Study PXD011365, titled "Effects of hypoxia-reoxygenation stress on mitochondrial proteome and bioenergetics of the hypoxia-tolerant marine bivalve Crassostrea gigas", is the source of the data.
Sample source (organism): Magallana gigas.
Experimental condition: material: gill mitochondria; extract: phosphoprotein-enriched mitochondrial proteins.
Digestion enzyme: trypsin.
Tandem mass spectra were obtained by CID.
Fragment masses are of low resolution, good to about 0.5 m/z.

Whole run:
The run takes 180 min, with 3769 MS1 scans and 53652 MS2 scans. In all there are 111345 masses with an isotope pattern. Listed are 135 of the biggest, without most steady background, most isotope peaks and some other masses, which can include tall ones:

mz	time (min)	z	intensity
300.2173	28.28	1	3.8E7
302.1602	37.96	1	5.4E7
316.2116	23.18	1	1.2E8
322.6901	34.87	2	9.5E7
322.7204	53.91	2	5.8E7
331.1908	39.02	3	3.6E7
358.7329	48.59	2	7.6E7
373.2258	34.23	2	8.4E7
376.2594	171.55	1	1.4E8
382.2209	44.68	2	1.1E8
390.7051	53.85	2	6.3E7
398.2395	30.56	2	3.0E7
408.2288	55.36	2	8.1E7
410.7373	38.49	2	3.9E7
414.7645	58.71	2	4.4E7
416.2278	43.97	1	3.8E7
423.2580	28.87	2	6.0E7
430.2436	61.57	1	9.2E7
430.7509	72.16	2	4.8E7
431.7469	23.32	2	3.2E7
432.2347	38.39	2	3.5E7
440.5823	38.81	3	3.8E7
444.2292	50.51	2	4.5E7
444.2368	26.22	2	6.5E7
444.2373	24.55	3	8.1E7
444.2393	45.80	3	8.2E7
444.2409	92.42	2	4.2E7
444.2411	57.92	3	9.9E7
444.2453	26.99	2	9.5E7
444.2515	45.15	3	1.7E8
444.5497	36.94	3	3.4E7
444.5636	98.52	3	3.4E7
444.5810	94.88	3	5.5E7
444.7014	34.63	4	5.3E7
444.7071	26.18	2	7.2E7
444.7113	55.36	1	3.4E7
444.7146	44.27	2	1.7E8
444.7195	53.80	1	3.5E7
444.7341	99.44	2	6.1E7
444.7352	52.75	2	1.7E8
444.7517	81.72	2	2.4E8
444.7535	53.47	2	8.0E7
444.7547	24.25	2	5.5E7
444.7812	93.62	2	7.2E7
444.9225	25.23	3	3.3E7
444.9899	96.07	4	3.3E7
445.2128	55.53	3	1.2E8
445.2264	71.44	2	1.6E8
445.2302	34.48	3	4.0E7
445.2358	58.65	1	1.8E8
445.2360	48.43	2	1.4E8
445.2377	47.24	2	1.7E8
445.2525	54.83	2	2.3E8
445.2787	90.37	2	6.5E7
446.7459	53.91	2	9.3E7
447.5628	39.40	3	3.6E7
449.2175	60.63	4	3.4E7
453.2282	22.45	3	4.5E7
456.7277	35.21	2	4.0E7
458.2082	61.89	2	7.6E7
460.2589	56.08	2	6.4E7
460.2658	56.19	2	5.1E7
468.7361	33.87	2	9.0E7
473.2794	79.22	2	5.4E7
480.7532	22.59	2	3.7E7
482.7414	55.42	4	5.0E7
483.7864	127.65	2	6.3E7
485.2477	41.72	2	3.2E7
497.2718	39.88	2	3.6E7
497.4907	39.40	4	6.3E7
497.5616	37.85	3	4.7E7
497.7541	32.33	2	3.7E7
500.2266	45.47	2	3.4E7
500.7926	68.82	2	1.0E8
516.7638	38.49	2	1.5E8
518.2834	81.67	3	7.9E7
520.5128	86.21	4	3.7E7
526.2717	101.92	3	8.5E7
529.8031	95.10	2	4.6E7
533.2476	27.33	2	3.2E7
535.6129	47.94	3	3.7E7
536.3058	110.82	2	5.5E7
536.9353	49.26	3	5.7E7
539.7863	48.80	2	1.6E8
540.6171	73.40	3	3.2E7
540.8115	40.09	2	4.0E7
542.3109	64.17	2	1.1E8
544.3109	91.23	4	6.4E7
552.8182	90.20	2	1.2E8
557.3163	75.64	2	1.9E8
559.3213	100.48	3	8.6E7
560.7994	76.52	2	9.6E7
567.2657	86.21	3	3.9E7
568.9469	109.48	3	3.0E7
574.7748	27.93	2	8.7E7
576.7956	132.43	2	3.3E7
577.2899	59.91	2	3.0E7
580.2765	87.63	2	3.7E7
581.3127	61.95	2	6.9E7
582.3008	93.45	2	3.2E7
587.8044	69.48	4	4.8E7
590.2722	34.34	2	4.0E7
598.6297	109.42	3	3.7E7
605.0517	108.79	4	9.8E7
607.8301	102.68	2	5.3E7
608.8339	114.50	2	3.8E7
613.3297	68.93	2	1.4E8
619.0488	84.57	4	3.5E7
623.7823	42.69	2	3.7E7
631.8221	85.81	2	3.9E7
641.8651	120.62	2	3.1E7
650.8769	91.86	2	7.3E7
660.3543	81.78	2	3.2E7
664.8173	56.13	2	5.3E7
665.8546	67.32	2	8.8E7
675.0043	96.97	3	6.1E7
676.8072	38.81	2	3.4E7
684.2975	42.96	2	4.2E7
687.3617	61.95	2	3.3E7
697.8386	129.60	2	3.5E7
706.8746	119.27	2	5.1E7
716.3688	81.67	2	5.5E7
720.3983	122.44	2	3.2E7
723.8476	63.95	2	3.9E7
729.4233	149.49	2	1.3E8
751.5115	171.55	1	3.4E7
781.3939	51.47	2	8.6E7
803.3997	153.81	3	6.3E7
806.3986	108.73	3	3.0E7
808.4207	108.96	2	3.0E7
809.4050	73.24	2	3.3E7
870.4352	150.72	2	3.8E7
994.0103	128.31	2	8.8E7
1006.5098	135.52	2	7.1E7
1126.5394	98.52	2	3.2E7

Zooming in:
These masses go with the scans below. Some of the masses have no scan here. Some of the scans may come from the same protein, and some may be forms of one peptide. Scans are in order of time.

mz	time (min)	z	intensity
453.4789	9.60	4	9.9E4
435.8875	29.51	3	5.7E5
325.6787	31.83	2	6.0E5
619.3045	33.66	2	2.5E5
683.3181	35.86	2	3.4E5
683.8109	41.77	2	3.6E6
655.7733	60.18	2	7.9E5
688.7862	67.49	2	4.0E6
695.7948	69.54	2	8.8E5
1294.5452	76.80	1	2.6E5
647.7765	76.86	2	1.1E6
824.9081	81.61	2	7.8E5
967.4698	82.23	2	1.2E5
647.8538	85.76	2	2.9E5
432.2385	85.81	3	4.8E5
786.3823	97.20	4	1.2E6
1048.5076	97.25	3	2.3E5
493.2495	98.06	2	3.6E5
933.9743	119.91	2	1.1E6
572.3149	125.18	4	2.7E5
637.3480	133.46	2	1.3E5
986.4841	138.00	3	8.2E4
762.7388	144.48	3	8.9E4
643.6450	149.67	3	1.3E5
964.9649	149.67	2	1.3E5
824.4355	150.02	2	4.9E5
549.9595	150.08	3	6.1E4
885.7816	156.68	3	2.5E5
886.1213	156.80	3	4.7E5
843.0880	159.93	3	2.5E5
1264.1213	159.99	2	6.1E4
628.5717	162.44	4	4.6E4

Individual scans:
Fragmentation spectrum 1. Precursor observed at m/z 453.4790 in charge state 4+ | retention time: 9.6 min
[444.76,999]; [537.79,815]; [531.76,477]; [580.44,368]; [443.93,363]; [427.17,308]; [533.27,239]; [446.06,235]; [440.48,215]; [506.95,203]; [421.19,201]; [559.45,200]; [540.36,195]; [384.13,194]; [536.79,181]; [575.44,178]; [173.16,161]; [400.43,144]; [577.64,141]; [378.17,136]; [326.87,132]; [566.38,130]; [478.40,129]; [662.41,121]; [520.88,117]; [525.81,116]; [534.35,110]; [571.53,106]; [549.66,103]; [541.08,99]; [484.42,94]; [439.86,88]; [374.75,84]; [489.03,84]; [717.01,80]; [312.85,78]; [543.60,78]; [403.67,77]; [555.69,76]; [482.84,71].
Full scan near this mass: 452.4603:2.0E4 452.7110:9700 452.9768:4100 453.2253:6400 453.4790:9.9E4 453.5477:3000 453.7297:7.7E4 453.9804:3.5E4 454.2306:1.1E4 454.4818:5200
Ion assignments:
173.16  a2
326.87  b6++
384.13  b11+++
400.43  y7++
484.42  b14+++ or y9-H2O++
506.95  b10++
533.27  y5
534.35  y5 iso1
536.79  y10++
537.79  y15+++
555.69  b16+++
566.38  b11-H2O++
575.44  b11++ or y16+++
580.44  y11++
662.41  y6
717.01  b14-H2O++
Peptide candidates:
- SLKEGHSSADHEATITK	near certain, 99%
Source protein: Very long-chain specific acyl-CoA dehydrogenase, mitochondrial (A0A8W8IL55, Magallana gigas)

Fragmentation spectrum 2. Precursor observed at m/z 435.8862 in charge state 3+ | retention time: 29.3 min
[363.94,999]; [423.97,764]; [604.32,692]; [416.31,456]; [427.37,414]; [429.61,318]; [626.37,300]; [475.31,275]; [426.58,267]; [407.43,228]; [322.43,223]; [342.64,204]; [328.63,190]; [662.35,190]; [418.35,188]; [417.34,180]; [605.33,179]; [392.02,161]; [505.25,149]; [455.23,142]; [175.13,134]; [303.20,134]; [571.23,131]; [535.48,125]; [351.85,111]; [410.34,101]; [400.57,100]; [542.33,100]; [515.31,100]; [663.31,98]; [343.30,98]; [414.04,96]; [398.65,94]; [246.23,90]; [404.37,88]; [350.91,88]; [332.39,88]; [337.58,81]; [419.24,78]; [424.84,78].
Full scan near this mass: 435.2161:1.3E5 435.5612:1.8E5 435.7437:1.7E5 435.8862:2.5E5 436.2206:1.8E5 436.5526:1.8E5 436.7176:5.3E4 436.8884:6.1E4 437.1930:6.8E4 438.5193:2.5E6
Ion assignments: none
Peptide candidates: unknown

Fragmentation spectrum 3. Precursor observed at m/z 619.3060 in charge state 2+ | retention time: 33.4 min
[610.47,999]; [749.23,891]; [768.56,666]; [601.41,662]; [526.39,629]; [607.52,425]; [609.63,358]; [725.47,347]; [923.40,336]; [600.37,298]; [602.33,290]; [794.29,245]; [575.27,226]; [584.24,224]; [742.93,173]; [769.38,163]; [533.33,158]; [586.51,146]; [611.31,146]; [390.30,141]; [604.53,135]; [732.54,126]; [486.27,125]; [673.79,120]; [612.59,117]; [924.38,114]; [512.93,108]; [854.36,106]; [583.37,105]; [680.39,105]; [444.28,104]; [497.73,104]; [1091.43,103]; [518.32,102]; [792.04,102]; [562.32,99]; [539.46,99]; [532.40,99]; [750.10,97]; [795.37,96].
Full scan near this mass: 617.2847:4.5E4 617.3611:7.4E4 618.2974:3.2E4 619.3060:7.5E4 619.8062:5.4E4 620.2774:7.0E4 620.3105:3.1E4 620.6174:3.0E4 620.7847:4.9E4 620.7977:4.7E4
Ion assignments:
444.28  b4
526.39  y9++
533.33  y5
610.47  precursor-H2O++
680.39  y6
794.29  y7
795.37  y7 iso1
923.40  y8
924.38  y8 iso1
1091.43  b10
Peptide candidates:
- GEKENFSGLEK	near certain, 99%
Source protein: Very long-chain specific acyl-CoA dehydrogenase, mitochondrial (A0A8W8IL55, Magallana gigas)

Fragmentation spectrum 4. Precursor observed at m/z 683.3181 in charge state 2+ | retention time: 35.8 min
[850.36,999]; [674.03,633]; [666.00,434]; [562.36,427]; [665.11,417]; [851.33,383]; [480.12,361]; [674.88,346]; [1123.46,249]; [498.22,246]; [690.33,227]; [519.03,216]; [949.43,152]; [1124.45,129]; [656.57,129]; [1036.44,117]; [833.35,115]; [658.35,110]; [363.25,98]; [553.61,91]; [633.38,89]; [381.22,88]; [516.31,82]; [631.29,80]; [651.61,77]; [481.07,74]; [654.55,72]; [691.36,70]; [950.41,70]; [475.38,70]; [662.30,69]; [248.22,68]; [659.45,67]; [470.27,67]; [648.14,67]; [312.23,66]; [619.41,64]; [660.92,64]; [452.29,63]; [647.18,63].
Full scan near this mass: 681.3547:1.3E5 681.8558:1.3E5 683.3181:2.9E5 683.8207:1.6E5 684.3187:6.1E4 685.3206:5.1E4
Ion assignments:
248.22  y2
312.23  b3-H2O
475.38  y9++
498.22  b5-H2O
516.31  b5
519.03  y10++
562.36  y11++
633.38  y6
658.35  b6-H2O
674.03  precursor-H2O++
690.33  y7
691.36  y7 iso1
833.35  y8-NH3
850.36  y8
851.33  y8 iso1
949.43  y9
950.41  y9 iso1
1036.44  y10
1123.46  y11
1124.45  y11 iso1
Peptide candidates:
- EISSVC[+57.0215]GNGDVTK	near certain, 99%
Source protein: Putative cytochrome P450 49a1 (CGI_10003892, K1QED5, Magallana gigas)

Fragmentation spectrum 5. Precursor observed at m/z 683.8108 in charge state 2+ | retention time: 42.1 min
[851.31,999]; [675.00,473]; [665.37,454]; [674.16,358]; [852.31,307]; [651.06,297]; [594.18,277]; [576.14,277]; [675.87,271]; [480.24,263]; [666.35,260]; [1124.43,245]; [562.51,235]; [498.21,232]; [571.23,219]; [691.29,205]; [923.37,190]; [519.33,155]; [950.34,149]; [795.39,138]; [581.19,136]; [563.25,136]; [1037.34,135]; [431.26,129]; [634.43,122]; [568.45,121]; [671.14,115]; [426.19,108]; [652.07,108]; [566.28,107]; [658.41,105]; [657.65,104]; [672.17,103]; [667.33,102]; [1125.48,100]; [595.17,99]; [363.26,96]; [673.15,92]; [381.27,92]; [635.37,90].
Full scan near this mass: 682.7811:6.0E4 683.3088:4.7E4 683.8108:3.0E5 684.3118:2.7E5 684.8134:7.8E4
Ion assignments:
426.19  y8++
498.21  b5-H2O
519.33  y5
634.43  y6
675.00  precursor-H2O++
691.29  y7
851.31  y8
852.31  y8 iso1
950.34  y9
1037.34  y10
1124.43  y11
1125.48  y11 iso1
Peptide candidates:
- EISSVC[+57.0215]GN[+0.9840]GDVTK	very likely, 95%
Source protein: Putative cytochrome P450 49a1 (CGI_10003892, K1QED5, Magallana gigas)

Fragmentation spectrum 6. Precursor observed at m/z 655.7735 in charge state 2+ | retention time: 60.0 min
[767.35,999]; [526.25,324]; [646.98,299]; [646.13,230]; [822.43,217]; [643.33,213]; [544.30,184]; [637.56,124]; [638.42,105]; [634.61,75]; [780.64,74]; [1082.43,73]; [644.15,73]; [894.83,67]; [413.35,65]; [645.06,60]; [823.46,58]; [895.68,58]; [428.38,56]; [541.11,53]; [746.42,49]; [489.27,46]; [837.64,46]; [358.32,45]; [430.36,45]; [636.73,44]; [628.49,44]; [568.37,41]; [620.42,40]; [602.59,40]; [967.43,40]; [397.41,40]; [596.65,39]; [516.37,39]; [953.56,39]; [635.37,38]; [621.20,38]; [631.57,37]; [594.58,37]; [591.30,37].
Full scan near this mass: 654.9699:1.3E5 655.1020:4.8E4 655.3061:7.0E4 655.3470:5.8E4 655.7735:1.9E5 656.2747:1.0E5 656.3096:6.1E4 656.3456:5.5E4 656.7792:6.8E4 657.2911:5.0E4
Ion assignments:
413.35  b4-H2O
516.37  a5
526.25  b5-H2O
541.11  y5
544.30  b5
646.98  precursor-H2O++
767.35  y7
953.56  b9-H2O
967.43  y9
Peptide candidates:
- DVESLPESNSSM[+15.9949]	very likely, 90%
Source protein: EF-hand domain-containing protein (A0A8W8MDN1, Magallana gigas)

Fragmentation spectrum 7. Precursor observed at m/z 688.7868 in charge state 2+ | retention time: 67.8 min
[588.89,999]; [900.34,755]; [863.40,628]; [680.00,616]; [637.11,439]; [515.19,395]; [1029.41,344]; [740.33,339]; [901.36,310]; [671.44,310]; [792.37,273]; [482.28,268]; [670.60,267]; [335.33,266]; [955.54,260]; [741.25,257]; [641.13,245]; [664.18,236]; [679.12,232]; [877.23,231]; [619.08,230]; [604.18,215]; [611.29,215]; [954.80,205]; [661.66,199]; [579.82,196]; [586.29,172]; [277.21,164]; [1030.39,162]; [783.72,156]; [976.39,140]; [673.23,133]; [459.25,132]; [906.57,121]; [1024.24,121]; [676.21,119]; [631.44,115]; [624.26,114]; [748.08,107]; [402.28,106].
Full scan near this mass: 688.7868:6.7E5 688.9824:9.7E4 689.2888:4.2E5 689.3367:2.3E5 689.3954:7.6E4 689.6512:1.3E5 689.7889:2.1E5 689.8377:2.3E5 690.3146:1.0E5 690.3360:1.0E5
Ion assignments:
335.33  y3
459.25  b4-H2O
482.28  y4
515.19  y8++
588.89  y9++
611.29  y5
624.26  y10++
637.11  b5
680.00  precursor-H2O++
740.33  y6
877.23  b7-H2O
900.34  y7
901.36  y7 iso1
1029.41  y8
1030.39  y8 iso1
Peptide candidates:
- EAFEC[+57.0215]EEFSTK	near certain, 99%
Source protein: EF-hand domain-containing protein (A0A8W8MDN1, Magallana gigas)

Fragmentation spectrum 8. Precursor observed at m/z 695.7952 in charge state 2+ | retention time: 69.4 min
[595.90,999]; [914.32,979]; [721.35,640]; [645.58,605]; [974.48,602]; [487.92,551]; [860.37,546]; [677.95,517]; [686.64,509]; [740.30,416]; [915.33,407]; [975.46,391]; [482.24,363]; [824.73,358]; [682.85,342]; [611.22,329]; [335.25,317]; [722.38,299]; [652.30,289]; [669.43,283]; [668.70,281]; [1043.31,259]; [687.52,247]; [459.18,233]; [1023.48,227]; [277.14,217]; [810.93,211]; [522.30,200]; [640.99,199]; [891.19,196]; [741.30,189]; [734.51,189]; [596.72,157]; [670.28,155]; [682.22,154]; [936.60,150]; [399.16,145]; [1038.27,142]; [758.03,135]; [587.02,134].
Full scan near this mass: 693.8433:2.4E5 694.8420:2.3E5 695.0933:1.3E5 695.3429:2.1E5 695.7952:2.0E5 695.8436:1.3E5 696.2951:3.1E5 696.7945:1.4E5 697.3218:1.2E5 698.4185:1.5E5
Compared with scan 7, the neutral mass is about 14.02 Da heavier. Recurring here: that scan's y3, y4, y5 and y6. Shifted by that mass, divided by the ion's charge: that scan's y7 to 914.32, y8 to 1043.31, y8++ to 522.30, y9++ to 595.90.
Ion assignments:
335.25  y3
459.18  b4-H2O
482.24  y4
522.30  y8++
595.90  y9++
611.22  y5
686.64  precursor-H2O++
740.30  y6
741.30  y6 iso1
891.19  b7-H2O
914.32  y7
915.33  y7 iso1
1038.27  b8-H2O
1043.31  y8
Peptide candidates:
- EAFEC[+71.0371]EEFSTK	likely, 75%
- something else	long shot, 25%
Source protein: EF-hand domain-containing protein (A0A8W8MDN1, Magallana gigas), if the peptide is right

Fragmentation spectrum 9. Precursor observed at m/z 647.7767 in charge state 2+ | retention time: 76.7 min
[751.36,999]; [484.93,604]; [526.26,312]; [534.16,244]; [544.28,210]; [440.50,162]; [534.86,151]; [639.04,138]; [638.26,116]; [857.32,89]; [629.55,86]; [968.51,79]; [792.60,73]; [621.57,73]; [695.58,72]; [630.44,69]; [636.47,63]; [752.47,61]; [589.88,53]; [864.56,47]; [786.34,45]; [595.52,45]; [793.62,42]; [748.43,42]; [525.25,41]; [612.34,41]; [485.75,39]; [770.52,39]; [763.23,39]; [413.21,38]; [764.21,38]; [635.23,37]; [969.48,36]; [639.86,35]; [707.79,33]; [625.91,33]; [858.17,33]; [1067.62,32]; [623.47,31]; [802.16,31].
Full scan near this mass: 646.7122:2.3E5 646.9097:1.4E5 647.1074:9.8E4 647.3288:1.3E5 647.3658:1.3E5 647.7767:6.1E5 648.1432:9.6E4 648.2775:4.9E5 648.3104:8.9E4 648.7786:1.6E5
Relative to scan 6, this peptide measures about 15.99 Da lighter. Shared peaks include that scan's b5. Shifted by that mass: that scan's y5 to 525.25, y7 to 751.36.
Ion assignments:
413.21  b4-H2O
525.25  y5
526.26  b5-H2O
544.28  b5
623.47  b6-H2O
639.04  precursor-H2O++
751.36  y7
770.52  b7
857.32  b8
858.17  b8 iso1
864.56  y8
Peptide candidates:
- DVESLPESNSSM	very likely, 90%
Source protein: EF-hand domain-containing protein (A0A8W8MDN1, Magallana gigas)

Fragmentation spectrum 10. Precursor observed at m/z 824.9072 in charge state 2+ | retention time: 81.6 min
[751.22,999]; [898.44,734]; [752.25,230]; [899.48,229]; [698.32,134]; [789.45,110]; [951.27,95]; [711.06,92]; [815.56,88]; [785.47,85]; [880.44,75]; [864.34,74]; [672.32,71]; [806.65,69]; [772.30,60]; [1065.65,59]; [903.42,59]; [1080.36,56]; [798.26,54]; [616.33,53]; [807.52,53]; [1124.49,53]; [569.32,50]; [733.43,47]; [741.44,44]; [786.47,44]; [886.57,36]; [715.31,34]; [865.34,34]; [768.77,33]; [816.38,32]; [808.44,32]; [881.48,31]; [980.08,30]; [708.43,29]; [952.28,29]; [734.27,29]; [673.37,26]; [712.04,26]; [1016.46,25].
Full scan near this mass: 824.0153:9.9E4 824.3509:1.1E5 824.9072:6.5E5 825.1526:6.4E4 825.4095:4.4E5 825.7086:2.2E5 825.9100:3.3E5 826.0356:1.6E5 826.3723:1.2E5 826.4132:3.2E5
Compared with scan 9, the neutral mass is about 354.26 Da heavier. Recurring here: that scan's y7 and y8. Moved by the same mass: scan 9's b5 to 898.44 (b8 here), b7 to 1124.49 (b10 here).
Ion assignments:
569.32  b5
698.32  b6
751.22  y7
752.25  y7 iso1
785.47  b7
786.47  b7 iso1
815.56  precursor-H2O++
864.34  y8
865.34  y8 iso1
880.44  b8-H2O
898.44  b8
899.48  b8 iso1
951.27  y9
952.28  y9 iso1
1080.36  y10
1124.49  b10
Peptide candidates:
- LLKDVESLPESNSSM	near certain, 99%
Source protein: EF-hand domain-containing protein (A0A8W8MDN1, Magallana gigas)

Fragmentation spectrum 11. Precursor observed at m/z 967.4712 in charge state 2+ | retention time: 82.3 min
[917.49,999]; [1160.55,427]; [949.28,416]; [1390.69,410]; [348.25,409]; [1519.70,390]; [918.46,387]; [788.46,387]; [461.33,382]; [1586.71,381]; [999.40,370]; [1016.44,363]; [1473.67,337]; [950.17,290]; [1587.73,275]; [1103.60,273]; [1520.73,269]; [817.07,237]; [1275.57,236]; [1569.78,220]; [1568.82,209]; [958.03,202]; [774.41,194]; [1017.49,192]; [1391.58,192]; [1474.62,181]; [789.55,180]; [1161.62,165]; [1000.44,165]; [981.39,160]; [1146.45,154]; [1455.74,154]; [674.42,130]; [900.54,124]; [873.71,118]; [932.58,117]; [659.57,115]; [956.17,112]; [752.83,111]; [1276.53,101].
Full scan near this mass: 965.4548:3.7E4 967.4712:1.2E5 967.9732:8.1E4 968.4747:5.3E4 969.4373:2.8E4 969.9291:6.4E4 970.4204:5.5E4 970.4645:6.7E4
Ion assignments:
348.25  y3
461.33  y4
674.42  y6
774.41  b7
788.46  y7
789.55  y7 iso1
817.07  y15++
873.71  y16++
900.54  y8-NH3 or b9-H2O
917.49  y8
999.40  b10-H2O
1000.44  b10-H2O iso1
1016.44  y9
1103.60  y10
1146.45  b11
1160.55  y11
1161.62  y11 iso1
1275.57  y12
1276.53  y12 iso1
1390.69  y13
1391.58  y13 iso1
1455.74  b14-H2O
1473.67  b14
1474.62  b14 iso1
1519.70  y14
1520.73  y14 iso1
1568.82  b15-H2O
1569.78  b15-NH3
1586.71  b15
1587.73  b15 iso1
Peptide candidates:
- TSIIEDDGSVENNVISNK	near certain, 99%
Source protein: Putative cytochrome P450 49a1 (CGI_10003892, K1QED5, Magallana gigas)

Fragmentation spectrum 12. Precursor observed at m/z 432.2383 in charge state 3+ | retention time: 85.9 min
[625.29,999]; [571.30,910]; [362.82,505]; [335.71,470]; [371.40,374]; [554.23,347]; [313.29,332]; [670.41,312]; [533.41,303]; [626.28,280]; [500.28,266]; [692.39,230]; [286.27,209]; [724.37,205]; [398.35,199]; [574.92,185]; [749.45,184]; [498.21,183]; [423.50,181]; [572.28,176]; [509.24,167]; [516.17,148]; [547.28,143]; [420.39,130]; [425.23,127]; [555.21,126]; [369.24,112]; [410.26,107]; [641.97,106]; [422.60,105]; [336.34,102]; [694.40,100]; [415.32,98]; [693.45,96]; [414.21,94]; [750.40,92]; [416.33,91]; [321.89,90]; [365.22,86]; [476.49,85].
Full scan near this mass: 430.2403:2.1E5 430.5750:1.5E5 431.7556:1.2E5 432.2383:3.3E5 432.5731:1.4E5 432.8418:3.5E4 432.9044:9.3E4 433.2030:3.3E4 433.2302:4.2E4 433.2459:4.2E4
Ion assignments:
286.27  b5++
313.29  y5++
335.71  b6++
362.82  y6++
369.24  b3
371.40  b7++
398.35  y7++
425.23  y3
500.28  b4
509.24  b9++
554.23  y4
555.21  y4 iso1
571.30  b5
572.28  b5 iso1
574.92  b10++
625.29  y5
626.28  y5 iso1
670.41  b6
724.37  y6
Peptide candidates:
- RVIMAVAEFMK	near certain, 99%
Source protein: EF-hand domain-containing protein (A0A8W8MDN1, Magallana gigas)

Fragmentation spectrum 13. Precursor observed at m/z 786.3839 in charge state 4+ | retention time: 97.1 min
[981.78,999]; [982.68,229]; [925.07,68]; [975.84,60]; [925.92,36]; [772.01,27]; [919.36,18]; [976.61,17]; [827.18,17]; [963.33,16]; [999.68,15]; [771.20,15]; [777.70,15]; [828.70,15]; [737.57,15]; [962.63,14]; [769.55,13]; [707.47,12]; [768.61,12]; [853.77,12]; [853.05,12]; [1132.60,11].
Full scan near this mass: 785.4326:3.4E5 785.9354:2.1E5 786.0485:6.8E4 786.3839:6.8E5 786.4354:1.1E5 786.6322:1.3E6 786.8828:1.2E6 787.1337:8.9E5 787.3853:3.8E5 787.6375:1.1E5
Ion assignments:
772.01  y14++
925.07  y26+++
981.78  y28+++
Peptide candidates:
- TVGINTGHVGTSDFTLEDGDRSFAVAQGYK	very likely, 90%
Source protein: EF-hand domain-containing protein (A0A8W8MDN1, Magallana gigas)

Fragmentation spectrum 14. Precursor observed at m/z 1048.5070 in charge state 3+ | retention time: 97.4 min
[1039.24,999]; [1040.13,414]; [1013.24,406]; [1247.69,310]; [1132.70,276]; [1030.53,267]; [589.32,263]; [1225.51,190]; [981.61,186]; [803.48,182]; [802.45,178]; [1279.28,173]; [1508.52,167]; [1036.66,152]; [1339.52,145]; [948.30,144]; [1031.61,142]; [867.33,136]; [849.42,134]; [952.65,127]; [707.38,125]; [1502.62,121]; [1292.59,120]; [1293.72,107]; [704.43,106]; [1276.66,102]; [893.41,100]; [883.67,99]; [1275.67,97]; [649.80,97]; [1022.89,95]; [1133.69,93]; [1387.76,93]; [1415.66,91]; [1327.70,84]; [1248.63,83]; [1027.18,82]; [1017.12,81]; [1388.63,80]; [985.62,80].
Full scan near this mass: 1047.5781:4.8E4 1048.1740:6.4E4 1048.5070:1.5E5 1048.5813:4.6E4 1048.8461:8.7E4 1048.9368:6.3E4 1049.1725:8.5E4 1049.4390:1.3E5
Ion assignments:
649.80  y12++
707.38  y13++
883.67  b26+++ or y8
952.65  y17++
981.61  y28+++
1132.70  y21++
1279.28  y24++
Peptide candidates:
- TVGINTGHVGTSDFTLEDGDRSFAVAQGYK picked at isotope +1	toss-up, 60%
- something else	toss-up, 40%
Source protein: EF-hand domain-containing protein (A0A8W8MDN1, Magallana gigas), if the peptide is right

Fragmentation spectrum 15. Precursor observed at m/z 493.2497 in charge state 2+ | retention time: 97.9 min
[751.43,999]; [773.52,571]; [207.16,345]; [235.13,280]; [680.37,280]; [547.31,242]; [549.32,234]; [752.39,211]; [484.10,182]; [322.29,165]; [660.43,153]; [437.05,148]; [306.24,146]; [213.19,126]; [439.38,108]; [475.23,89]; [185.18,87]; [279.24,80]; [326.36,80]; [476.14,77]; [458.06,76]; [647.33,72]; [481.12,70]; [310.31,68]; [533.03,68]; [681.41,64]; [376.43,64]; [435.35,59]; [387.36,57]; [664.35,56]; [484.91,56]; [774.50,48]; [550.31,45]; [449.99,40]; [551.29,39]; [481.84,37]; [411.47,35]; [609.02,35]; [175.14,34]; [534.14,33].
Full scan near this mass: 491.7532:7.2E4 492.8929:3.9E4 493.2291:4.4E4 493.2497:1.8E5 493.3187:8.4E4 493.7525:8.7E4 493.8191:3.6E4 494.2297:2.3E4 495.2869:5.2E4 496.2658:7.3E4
Ion assignments:
175.14  y1
207.16  a2
235.13  b2
306.24  b3
322.29  y2
435.35  y3
484.10  precursor-H2O++
549.32  y4
550.31  y4 iso1
551.29  b5
647.33  b6-NH3
664.35  b6
680.37  y5
681.41  y5 iso1
751.43  y6
752.39  y6 iso1
Peptide candidates:
- SFAMNIFR	near certain, 99%
Source protein: Very long-chain specific acyl-CoA dehydrogenase, mitochondrial (A0A8W8IL55, Magallana gigas)

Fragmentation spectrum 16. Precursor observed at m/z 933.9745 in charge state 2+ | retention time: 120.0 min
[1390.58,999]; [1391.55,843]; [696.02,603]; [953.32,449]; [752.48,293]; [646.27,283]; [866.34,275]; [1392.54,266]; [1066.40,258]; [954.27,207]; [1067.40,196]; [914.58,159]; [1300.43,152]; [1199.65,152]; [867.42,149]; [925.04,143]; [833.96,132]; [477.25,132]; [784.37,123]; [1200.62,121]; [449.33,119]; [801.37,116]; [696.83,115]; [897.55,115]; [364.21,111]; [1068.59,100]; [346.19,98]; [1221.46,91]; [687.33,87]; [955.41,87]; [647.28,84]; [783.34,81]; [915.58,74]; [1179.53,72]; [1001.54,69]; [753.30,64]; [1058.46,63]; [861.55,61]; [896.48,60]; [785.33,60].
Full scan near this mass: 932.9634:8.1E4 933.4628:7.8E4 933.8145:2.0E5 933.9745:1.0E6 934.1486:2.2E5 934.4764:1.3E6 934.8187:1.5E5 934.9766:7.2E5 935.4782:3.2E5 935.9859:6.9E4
Ion assignments:
346.19  b3-H2O
364.21  b3
449.33  a4
477.25  b4
646.27  y6
647.28  y6 iso1
696.02  y13++
752.48  y14++
783.34  b7-H2O
784.37  b7-NH3
785.33  b7-NH3 iso1
801.37  b7
833.96  y15++
866.34  y8
867.42  y8 iso1
896.48  b8-H2O
897.55  b8-NH3
914.58  b8
915.58  b8 iso1
925.04  precursor-H2O++
953.32  y9
954.27  y9 iso1
1001.54  b9
1058.46  b10
1066.40  y10
1067.40  y10 iso1
1179.53  y11
1221.46  b11
1390.58  y13
1391.55  y13 iso1
Peptide candidates:
- LSYLPNLLSGYGC[+57.0215]NPAK	near certain, 99%
Source protein: EF-hand domain-containing protein (A0A8W8MDN1, Magallana gigas)

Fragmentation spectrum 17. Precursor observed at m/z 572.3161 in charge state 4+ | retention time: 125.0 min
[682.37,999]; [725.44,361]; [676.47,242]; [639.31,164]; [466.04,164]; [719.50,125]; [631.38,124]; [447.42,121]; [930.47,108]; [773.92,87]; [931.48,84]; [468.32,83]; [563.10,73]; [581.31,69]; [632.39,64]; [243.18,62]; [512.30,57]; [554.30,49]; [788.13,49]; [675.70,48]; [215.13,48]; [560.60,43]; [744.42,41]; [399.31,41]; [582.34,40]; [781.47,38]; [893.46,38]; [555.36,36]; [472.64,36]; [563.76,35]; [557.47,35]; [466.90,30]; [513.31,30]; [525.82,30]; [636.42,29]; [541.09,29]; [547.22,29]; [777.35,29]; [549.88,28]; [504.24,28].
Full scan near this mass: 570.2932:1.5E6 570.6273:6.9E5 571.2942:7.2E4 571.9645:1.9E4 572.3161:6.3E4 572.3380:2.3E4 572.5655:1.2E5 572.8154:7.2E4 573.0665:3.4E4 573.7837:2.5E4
Ion assignments:
215.13  a2
243.18  b2
468.32  y4
581.31  y5
639.31  y16+++
682.37  y17+++
725.44  y18+++
777.35  b6
781.47  y7
Peptide candidates:
- LEEYLEKPNLLYSLLSHPK	near certain, 99%
Source protein: a variant or close relative of Putative cytochrome P450 49a1 (CGI_10003892, K1QED5, Magallana gigas)

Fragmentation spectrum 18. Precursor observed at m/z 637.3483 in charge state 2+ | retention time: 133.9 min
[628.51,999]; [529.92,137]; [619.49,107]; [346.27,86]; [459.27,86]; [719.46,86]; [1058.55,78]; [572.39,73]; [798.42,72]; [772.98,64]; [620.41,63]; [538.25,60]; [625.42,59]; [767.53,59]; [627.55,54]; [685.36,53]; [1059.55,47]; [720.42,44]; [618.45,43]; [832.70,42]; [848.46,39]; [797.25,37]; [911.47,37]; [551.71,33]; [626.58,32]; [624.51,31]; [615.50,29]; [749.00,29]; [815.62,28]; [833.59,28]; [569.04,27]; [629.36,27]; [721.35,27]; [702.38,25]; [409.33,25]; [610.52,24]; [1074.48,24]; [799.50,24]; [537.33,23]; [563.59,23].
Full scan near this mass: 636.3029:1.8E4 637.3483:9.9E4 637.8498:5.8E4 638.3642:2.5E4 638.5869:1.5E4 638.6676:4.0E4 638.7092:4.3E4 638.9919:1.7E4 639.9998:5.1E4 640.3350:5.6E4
Ion assignments:
346.27  y3
409.33  b4-NH3
459.27  y4
529.92  y9++
537.33  b5-H2O
538.25  b5-NH3
572.39  y5
628.51  precursor-H2O++
685.36  b6-NH3
719.46  y6
720.42  y6 iso1
798.42  b7-NH3
799.50  b7-NH3 iso1
848.46  y7
911.47  b8-NH3
1058.55  y9
1059.55  y9 iso1
Peptide candidates:
- QSPIEFILGNR	near certain, 99%
Source protein: Putative cytochrome P450 49a1 (CGI_10003892, K1QED5, Magallana gigas)

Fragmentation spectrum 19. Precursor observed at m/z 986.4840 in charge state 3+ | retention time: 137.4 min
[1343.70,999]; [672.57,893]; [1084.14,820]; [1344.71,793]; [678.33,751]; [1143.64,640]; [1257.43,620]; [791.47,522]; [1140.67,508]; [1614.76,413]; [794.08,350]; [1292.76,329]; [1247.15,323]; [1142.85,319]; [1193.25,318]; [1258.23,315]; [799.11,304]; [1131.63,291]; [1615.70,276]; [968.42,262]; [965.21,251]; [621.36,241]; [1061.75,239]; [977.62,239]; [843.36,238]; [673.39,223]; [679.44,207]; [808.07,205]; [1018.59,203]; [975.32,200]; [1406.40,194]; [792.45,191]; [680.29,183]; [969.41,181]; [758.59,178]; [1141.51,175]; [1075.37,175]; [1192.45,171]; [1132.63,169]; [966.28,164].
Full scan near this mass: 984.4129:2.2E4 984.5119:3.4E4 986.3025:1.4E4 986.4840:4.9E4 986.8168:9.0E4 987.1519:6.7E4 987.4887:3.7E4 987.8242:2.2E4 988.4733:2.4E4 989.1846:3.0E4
Ion assignments:
621.36  y7
672.57  y14++
678.33  y8
679.44  y8 iso1
758.59  b13++
791.47  y9
792.45  y9 iso1
799.11  b14-H2O++
808.07  b14++
1018.59  y11
1061.75  y20++
1084.14  b19++
1131.63  b20-H2O++
1140.67  b20++
1142.85  y21++
1192.45  y22++
1247.15  b23++
1257.43  y23++
1292.76  y24++
1343.70  y14
1344.71  y14 iso1
1406.40  b27++
1614.76  b14
1615.70  b14 iso1
Peptide candidates:
- ASNTAEVYFEDC[+57.0215]KVPVENLLGGVGGGFK	very likely, 90%
Source protein: Very long-chain specific acyl-CoA dehydrogenase, mitochondrial (A0A8W8IL55, Magallana gigas)

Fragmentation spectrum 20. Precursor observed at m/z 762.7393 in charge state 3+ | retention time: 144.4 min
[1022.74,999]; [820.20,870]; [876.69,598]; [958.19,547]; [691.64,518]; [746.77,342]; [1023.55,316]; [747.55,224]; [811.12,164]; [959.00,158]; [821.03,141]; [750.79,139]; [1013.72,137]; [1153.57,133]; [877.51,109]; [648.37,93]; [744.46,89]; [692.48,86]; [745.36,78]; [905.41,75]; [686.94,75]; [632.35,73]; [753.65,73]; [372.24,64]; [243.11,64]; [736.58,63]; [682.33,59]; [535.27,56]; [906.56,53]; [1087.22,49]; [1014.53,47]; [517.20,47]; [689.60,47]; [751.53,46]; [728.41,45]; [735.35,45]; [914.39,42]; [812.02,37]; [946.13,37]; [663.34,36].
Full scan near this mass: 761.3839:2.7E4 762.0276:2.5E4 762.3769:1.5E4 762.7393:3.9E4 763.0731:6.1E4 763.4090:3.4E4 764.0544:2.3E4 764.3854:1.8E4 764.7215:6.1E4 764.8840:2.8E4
Ion assignments:
243.11  b2
372.24  b3
517.20  b4-H2O
535.27  b4
648.37  b5
691.64  y12++
744.46  b12-H2O++
753.65  b12++
811.12  y14-H2O++
820.20  y14++
876.69  y15++
905.41  b7
906.56  b7 iso1
958.19  y16++
1022.74  y17++
1087.22  y18++
1153.57  y10-NH3
Peptide candidates:
- LEEYLEQPNLLYSLLSHPK	very likely, 90%
Source protein: Putative cytochrome P450 49a1 (CGI_10003892, K1QED5, Magallana gigas)

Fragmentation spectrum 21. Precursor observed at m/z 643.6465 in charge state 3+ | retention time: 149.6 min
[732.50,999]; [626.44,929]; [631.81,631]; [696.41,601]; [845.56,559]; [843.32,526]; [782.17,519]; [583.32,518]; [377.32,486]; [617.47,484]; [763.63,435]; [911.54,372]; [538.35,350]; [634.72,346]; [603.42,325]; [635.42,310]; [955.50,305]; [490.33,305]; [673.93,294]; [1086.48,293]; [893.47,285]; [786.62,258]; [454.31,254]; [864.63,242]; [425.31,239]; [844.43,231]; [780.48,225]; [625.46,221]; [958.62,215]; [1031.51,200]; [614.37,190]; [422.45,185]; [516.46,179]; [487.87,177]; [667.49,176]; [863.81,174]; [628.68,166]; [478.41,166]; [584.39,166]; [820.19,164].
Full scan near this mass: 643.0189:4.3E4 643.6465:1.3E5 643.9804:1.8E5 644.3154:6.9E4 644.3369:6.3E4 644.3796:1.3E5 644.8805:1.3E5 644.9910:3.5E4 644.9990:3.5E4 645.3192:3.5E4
Ion assignments:
422.45  y7++
454.31  y4
478.41  b10++
487.87  y8++
516.46  y9++
583.32  y5
584.39  y5 iso1
614.37  b6
617.47  b12++
673.93  b13++
696.41  y6
763.63  y14++
820.19  b15++
843.32  y7
844.43  y7 iso1
863.81  y16++
955.50  b10
1031.51  y9
1086.48  b11
Peptide candidates:
- AMSNPLGNIGMFLEYGSK	near certain, 99%
Source protein: Very long-chain specific acyl-CoA dehydrogenase, mitochondrial (A0A8W8IL55, Magallana gigas)

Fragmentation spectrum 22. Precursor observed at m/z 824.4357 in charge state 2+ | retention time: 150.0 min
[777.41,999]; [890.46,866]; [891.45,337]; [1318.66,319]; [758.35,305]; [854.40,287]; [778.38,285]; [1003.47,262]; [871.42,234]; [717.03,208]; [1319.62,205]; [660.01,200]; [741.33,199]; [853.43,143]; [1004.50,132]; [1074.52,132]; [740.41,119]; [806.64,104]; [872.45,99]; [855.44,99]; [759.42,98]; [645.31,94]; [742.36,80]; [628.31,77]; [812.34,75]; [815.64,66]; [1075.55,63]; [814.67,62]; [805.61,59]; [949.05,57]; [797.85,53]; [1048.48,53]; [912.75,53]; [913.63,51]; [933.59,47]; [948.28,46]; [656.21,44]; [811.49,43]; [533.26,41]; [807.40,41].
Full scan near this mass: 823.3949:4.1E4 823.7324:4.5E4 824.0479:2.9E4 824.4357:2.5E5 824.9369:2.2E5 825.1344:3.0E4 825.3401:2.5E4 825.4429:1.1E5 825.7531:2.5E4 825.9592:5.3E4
Ion assignments:
533.26  y5
628.31  b6-NH3
645.31  b6
660.01  y12++
717.03  y13++
740.41  b7-H2O
741.33  b7-NH3
742.36  b7-NH3 iso1
758.35  b7
759.42  b7 iso1
777.41  y7
778.38  y7 iso1
815.64  precursor-H2O++
853.43  b8-H2O
854.40  b8-NH3
855.44  b8-NH3 iso1
871.42  b8
872.45  b8 iso1
890.46  y8
891.45  y8 iso1
1003.47  y9
1004.50  y9 iso1
1074.52  y10
1075.55  y10 iso1
1318.66  y12
Peptide candidates:
- NTNPFAILPFGFGPR	near certain, 99%
Source protein: Putative cytochrome P450 49a1 (CGI_10003892, K1QED5, Magallana gigas)

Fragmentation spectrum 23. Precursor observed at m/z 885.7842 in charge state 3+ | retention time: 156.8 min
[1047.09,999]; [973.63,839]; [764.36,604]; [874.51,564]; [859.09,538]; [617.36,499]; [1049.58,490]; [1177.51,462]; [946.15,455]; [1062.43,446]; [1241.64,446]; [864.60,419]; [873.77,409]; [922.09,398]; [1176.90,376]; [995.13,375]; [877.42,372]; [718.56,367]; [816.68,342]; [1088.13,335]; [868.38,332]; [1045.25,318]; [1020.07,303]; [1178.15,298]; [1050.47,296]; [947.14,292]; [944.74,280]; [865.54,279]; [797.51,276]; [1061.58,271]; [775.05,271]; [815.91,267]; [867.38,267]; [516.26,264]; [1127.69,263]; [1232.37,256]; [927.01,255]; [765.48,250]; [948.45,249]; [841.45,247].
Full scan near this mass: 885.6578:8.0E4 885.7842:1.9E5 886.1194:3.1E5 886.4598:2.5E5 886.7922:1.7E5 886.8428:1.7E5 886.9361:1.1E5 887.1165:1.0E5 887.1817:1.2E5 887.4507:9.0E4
Ion assignments:
516.26  y4
617.36  y5
764.36  y6
765.48  y6 iso1
797.51  b14++
877.42  y7
948.45  y8
1020.07  b18++
1061.58  b19-H2O++
1062.43  y9
1127.69  b20++
1177.51  b21++
Peptide candidates:
- KDIDGLFNYALTLENAIM[+15.9949]TNVQR	very likely, 90%
Source protein: EF-hand domain-containing protein (A0A8W8MDN1, Magallana gigas)

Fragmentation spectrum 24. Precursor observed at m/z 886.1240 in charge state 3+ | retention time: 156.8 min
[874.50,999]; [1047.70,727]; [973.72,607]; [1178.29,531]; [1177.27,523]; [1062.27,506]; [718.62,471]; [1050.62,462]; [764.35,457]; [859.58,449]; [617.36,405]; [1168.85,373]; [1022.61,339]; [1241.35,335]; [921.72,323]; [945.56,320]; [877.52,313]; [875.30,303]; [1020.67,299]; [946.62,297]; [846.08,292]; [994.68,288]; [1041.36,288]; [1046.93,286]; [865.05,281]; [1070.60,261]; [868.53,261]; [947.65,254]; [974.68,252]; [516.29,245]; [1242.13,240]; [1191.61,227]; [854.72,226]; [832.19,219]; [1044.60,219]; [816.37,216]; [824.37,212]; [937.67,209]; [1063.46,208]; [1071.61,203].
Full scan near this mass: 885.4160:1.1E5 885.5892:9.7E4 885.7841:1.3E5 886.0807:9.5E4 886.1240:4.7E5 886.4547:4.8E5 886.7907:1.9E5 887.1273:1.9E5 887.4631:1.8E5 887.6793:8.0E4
Ion assignments:
516.29  y4
617.36  y5
764.35  y6
854.72  b15++
877.52  y7
937.67  b17-H2O++
1044.60  y9-H2O
1070.60  b19++
1177.27  b21++
1191.61  y10
1241.35  b22++
Peptide candidates:
- KDIDGLFNYALTLENAIM[+15.9949]TNVQR picked at isotope +1	very likely, 90%
Source protein: EF-hand domain-containing protein (A0A8W8MDN1, Magallana gigas)

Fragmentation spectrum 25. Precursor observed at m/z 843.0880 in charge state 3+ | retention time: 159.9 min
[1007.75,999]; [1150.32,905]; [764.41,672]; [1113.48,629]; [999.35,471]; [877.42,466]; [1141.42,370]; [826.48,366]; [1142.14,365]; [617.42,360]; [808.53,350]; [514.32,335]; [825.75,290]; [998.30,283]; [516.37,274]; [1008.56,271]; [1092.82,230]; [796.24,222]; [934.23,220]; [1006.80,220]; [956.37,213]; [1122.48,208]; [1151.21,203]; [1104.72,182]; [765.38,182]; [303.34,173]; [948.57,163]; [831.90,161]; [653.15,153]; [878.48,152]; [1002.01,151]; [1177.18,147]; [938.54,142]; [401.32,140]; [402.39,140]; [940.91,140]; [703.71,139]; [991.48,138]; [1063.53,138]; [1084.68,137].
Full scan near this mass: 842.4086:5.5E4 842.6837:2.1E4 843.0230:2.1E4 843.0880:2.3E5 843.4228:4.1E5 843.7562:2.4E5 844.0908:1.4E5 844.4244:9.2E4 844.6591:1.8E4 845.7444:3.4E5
Relative to scan 23, this peptide measures about 128.09 Da lighter. Recurring here: scan 23's y4, y5, y6, y7 and y8. Shifted by that mass, divided by the ion's charge: scan 23's b18++ to 956.37 (b17++ here), b20++ to 1063.53 (b19++ here), b21++ to 1113.48 (b20++ here).
Ion assignments:
303.34  y2
401.32  b4
514.32  b5
516.37  y4
617.42  y5
653.15  y11++
703.71  y12++
764.41  y6
765.38  y6 iso1
877.42  y7
878.48  y7 iso1
934.23  y16++
938.54  b8
948.57  y8
956.37  b17++
991.48  b9-H2O
1006.80  b18++
1007.75  y17++
1063.53  b19++
1092.82  y19++
1113.48  b20++
1122.48  b10
1150.32  y20++
1177.18  b21++
Peptide candidates:
- DIDGLFNYALTLENAIM[+15.9949]TNVQR	near certain, 99%
Source protein: EF-hand domain-containing protein (A0A8W8MDN1, Magallana gigas)

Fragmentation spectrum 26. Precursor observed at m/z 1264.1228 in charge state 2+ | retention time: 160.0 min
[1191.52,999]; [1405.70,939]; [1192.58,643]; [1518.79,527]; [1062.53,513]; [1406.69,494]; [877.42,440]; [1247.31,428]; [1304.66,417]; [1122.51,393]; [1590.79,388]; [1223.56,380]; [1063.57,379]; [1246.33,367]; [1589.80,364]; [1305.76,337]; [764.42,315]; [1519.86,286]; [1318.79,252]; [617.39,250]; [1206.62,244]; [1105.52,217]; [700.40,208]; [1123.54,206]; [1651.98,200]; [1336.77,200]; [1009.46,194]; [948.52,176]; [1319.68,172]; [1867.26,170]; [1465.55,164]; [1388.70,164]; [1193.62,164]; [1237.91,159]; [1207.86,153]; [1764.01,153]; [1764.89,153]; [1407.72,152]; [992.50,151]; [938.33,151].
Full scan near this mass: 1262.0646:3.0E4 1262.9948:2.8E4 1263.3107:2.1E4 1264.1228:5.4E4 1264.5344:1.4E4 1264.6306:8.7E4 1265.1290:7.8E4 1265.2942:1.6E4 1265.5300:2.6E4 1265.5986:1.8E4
Same neutral mass as scan 25, in a different charge state and at about the same time. Recurring here: that scan's b8, b10, y5, y6, y7 and y8.
Ion assignments:
617.39  y5
764.42  y6
877.42  y7
938.33  b8
948.52  y8
992.50  b9-NH3
1009.46  b9
1062.53  y9
1063.57  y9 iso1
1105.52  b10-NH3
1122.51  b10
1123.54  b10 iso1
1191.52  y10
1192.58  y10 iso1
1206.62  y21++ or b11-NH3
1223.56  b11
1304.66  y11
1305.76  y11 iso1
1318.79  b12-H2O
1336.77  b12
1388.70  y12-NH3
1405.70  y12
1406.69  y12 iso1
1518.79  y13
1519.86  y13 iso1
1589.80  y14
1590.79  y14 iso1
1764.01  b16
1764.89  b16 iso1
Peptide candidates:
- DIDGLFNYALTLENAIM[+15.9949]TNVQR	near certain, 99%
Source protein: EF-hand domain-containing protein (A0A8W8MDN1, Magallana gigas)

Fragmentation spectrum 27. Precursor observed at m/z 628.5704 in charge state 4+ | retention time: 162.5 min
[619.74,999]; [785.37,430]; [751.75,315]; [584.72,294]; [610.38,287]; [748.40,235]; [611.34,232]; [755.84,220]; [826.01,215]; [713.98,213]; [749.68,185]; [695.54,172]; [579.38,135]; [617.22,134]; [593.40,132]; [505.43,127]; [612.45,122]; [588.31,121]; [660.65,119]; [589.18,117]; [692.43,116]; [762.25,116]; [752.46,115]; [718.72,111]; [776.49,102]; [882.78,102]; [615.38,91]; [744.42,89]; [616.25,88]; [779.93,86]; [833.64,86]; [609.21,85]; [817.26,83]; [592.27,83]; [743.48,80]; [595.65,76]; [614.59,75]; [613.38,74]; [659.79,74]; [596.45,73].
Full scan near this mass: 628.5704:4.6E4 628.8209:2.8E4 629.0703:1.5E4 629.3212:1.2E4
Against scan 25, this peptide measures about 15.99 Da lighter. Recurring here: that scan's y5. Moved by the same mass, divided by the ion's charge: that scan's y6 to 748.40, y12++ to 695.54.
Ion assignments:
617.22  y5
659.79  b12-H2O++
695.54  y12++
748.40  y6
751.75  y13++
826.01  b15++
882.78  b16++
Peptide candidates:
- DIDGLFNYALTLENAIMTNVQR	toss-up, 60%
- something else	toss-up, 40%
Source protein: EF-hand domain-containing protein (A0A8W8MDN1, Magallana gigas), if the peptide is right

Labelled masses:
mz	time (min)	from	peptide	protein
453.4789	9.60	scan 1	SLKEGHSSADHEATITK	Very long-chain specific acyl-CoA dehydrogenase, mitochondrial (A0A8W8IL55)
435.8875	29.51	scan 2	unlabelled	-
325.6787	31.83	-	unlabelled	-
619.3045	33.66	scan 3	GEKENFSGLEK	Very long-chain specific acyl-CoA dehydrogenase, mitochondrial (A0A8W8IL55)
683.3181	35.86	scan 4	EISSVC[+57.0215]GNGDVTK	Putative cytochrome P450 49a1 (K1QED5)
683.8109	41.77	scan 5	EISSVC[+57.0215]GN[+0.9840]GDVTK	Putative cytochrome P450 49a1 (K1QED5)
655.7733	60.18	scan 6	DVESLPESNSSM[+15.9949]	EF-hand domain-containing protein (A0A8W8MDN1)
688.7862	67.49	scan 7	EAFEC[+57.0215]EEFSTK	EF-hand domain-containing protein (A0A8W8MDN1)
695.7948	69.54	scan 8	EAFEC[+71.0371]EEFSTK (uncertain)	EF-hand domain-containing protein (A0A8W8MDN1), if the peptide is right
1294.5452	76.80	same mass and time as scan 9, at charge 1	DVESLPESNSSM	EF-hand domain-containing protein (A0A8W8MDN1)
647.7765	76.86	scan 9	DVESLPESNSSM	EF-hand domain-containing protein (A0A8W8MDN1)
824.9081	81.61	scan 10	LLKDVESLPESNSSM	EF-hand domain-containing protein (A0A8W8MDN1)
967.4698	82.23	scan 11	TSIIEDDGSVENNVISNK	Putative cytochrome P450 49a1 (K1QED5)
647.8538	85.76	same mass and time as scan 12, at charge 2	RVIMAVAEFMK	EF-hand domain-containing protein (A0A8W8MDN1)
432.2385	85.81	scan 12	RVIMAVAEFMK	EF-hand domain-containing protein (A0A8W8MDN1)
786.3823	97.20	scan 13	TVGINTGHVGTSDFTLEDGDRSFAVAQGYK	EF-hand domain-containing protein (A0A8W8MDN1)
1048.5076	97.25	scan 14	TVGINTGHVGTSDFTLEDGDRSFAVAQGYK picked at isotope +1 (uncertain)	EF-hand domain-containing protein (A0A8W8MDN1), if the peptide is right
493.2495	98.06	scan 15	SFAMNIFR	Very long-chain specific acyl-CoA dehydrogenase, mitochondrial (A0A8W8IL55)
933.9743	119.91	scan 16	LSYLPNLLSGYGC[+57.0215]NPAK	EF-hand domain-containing protein (A0A8W8MDN1)
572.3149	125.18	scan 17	LEEYLEKPNLLYSLLSHPK	a variant or close relative of Putative cytochrome P450 49a1 (K1QED5)
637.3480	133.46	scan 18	QSPIEFILGNR	Putative cytochrome P450 49a1 (K1QED5)
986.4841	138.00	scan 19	ASNTAEVYFEDC[+57.0215]KVPVENLLGGVGGGFK	Very long-chain specific acyl-CoA dehydrogenase, mitochondrial (A0A8W8IL55)
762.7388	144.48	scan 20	LEEYLEQPNLLYSLLSHPK	Putative cytochrome P450 49a1 (K1QED5)
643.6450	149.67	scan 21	AMSNPLGNIGMFLEYGSK	Very long-chain specific acyl-CoA dehydrogenase, mitochondrial (A0A8W8IL55)
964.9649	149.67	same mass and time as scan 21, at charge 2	AMSNPLGNIGMFLEYGSK	Very long-chain specific acyl-CoA dehydrogenase, mitochondrial (A0A8W8IL55)
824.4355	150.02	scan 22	NTNPFAILPFGFGPR	Putative cytochrome P450 49a1 (K1QED5)
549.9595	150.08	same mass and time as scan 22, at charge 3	NTNPFAILPFGFGPR	Putative cytochrome P450 49a1 (K1QED5)
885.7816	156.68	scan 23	KDIDGLFNYALTLENAIM[+15.9949]TNVQR	EF-hand domain-containing protein (A0A8W8MDN1)
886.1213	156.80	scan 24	KDIDGLFNYALTLENAIM[+15.9949]TNVQR picked at isotope +1	EF-hand domain-containing protein (A0A8W8MDN1)
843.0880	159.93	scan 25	DIDGLFNYALTLENAIM[+15.9949]TNVQR	EF-hand domain-containing protein (A0A8W8MDN1)
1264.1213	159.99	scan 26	DIDGLFNYALTLENAIM[+15.9949]TNVQR	EF-hand domain-containing protein (A0A8W8MDN1)
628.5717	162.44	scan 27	DIDGLFNYALTLENAIMTNVQR (uncertain)	EF-hand domain-containing protein (A0A8W8MDN1), if the peptide is right

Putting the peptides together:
- Scans 1, 3, 15, 19 and 21: 5 peptides of Very long-chain specific acyl-CoA dehydrogenase, mitochondrial (A0A8W8IL55, Magallana gigas). These scans cover residues 47-54, 279-306, 465-482, 561-577 and 599-609 of its 628 residues.
- Scans 4, 5, 11, 17, 18, 20 and 22: 6 peptides of Putative cytochrome P450 49a1 (CGI_10003892, K1QED5, Magallana gigas) or of its close relatives.
- Scans 6, 7, 9, 10, 12, 13, 16, 23, 24, 25 and 26: 8 peptides of EF-hand domain-containing protein (A0A8W8MDN1, Magallana gigas). These scans cover residues 10-26, 222-232, 252-262, 315-337, 348-377 and 391-405 of its 405 residues. Scans 8, 14 and 27 may belong here too.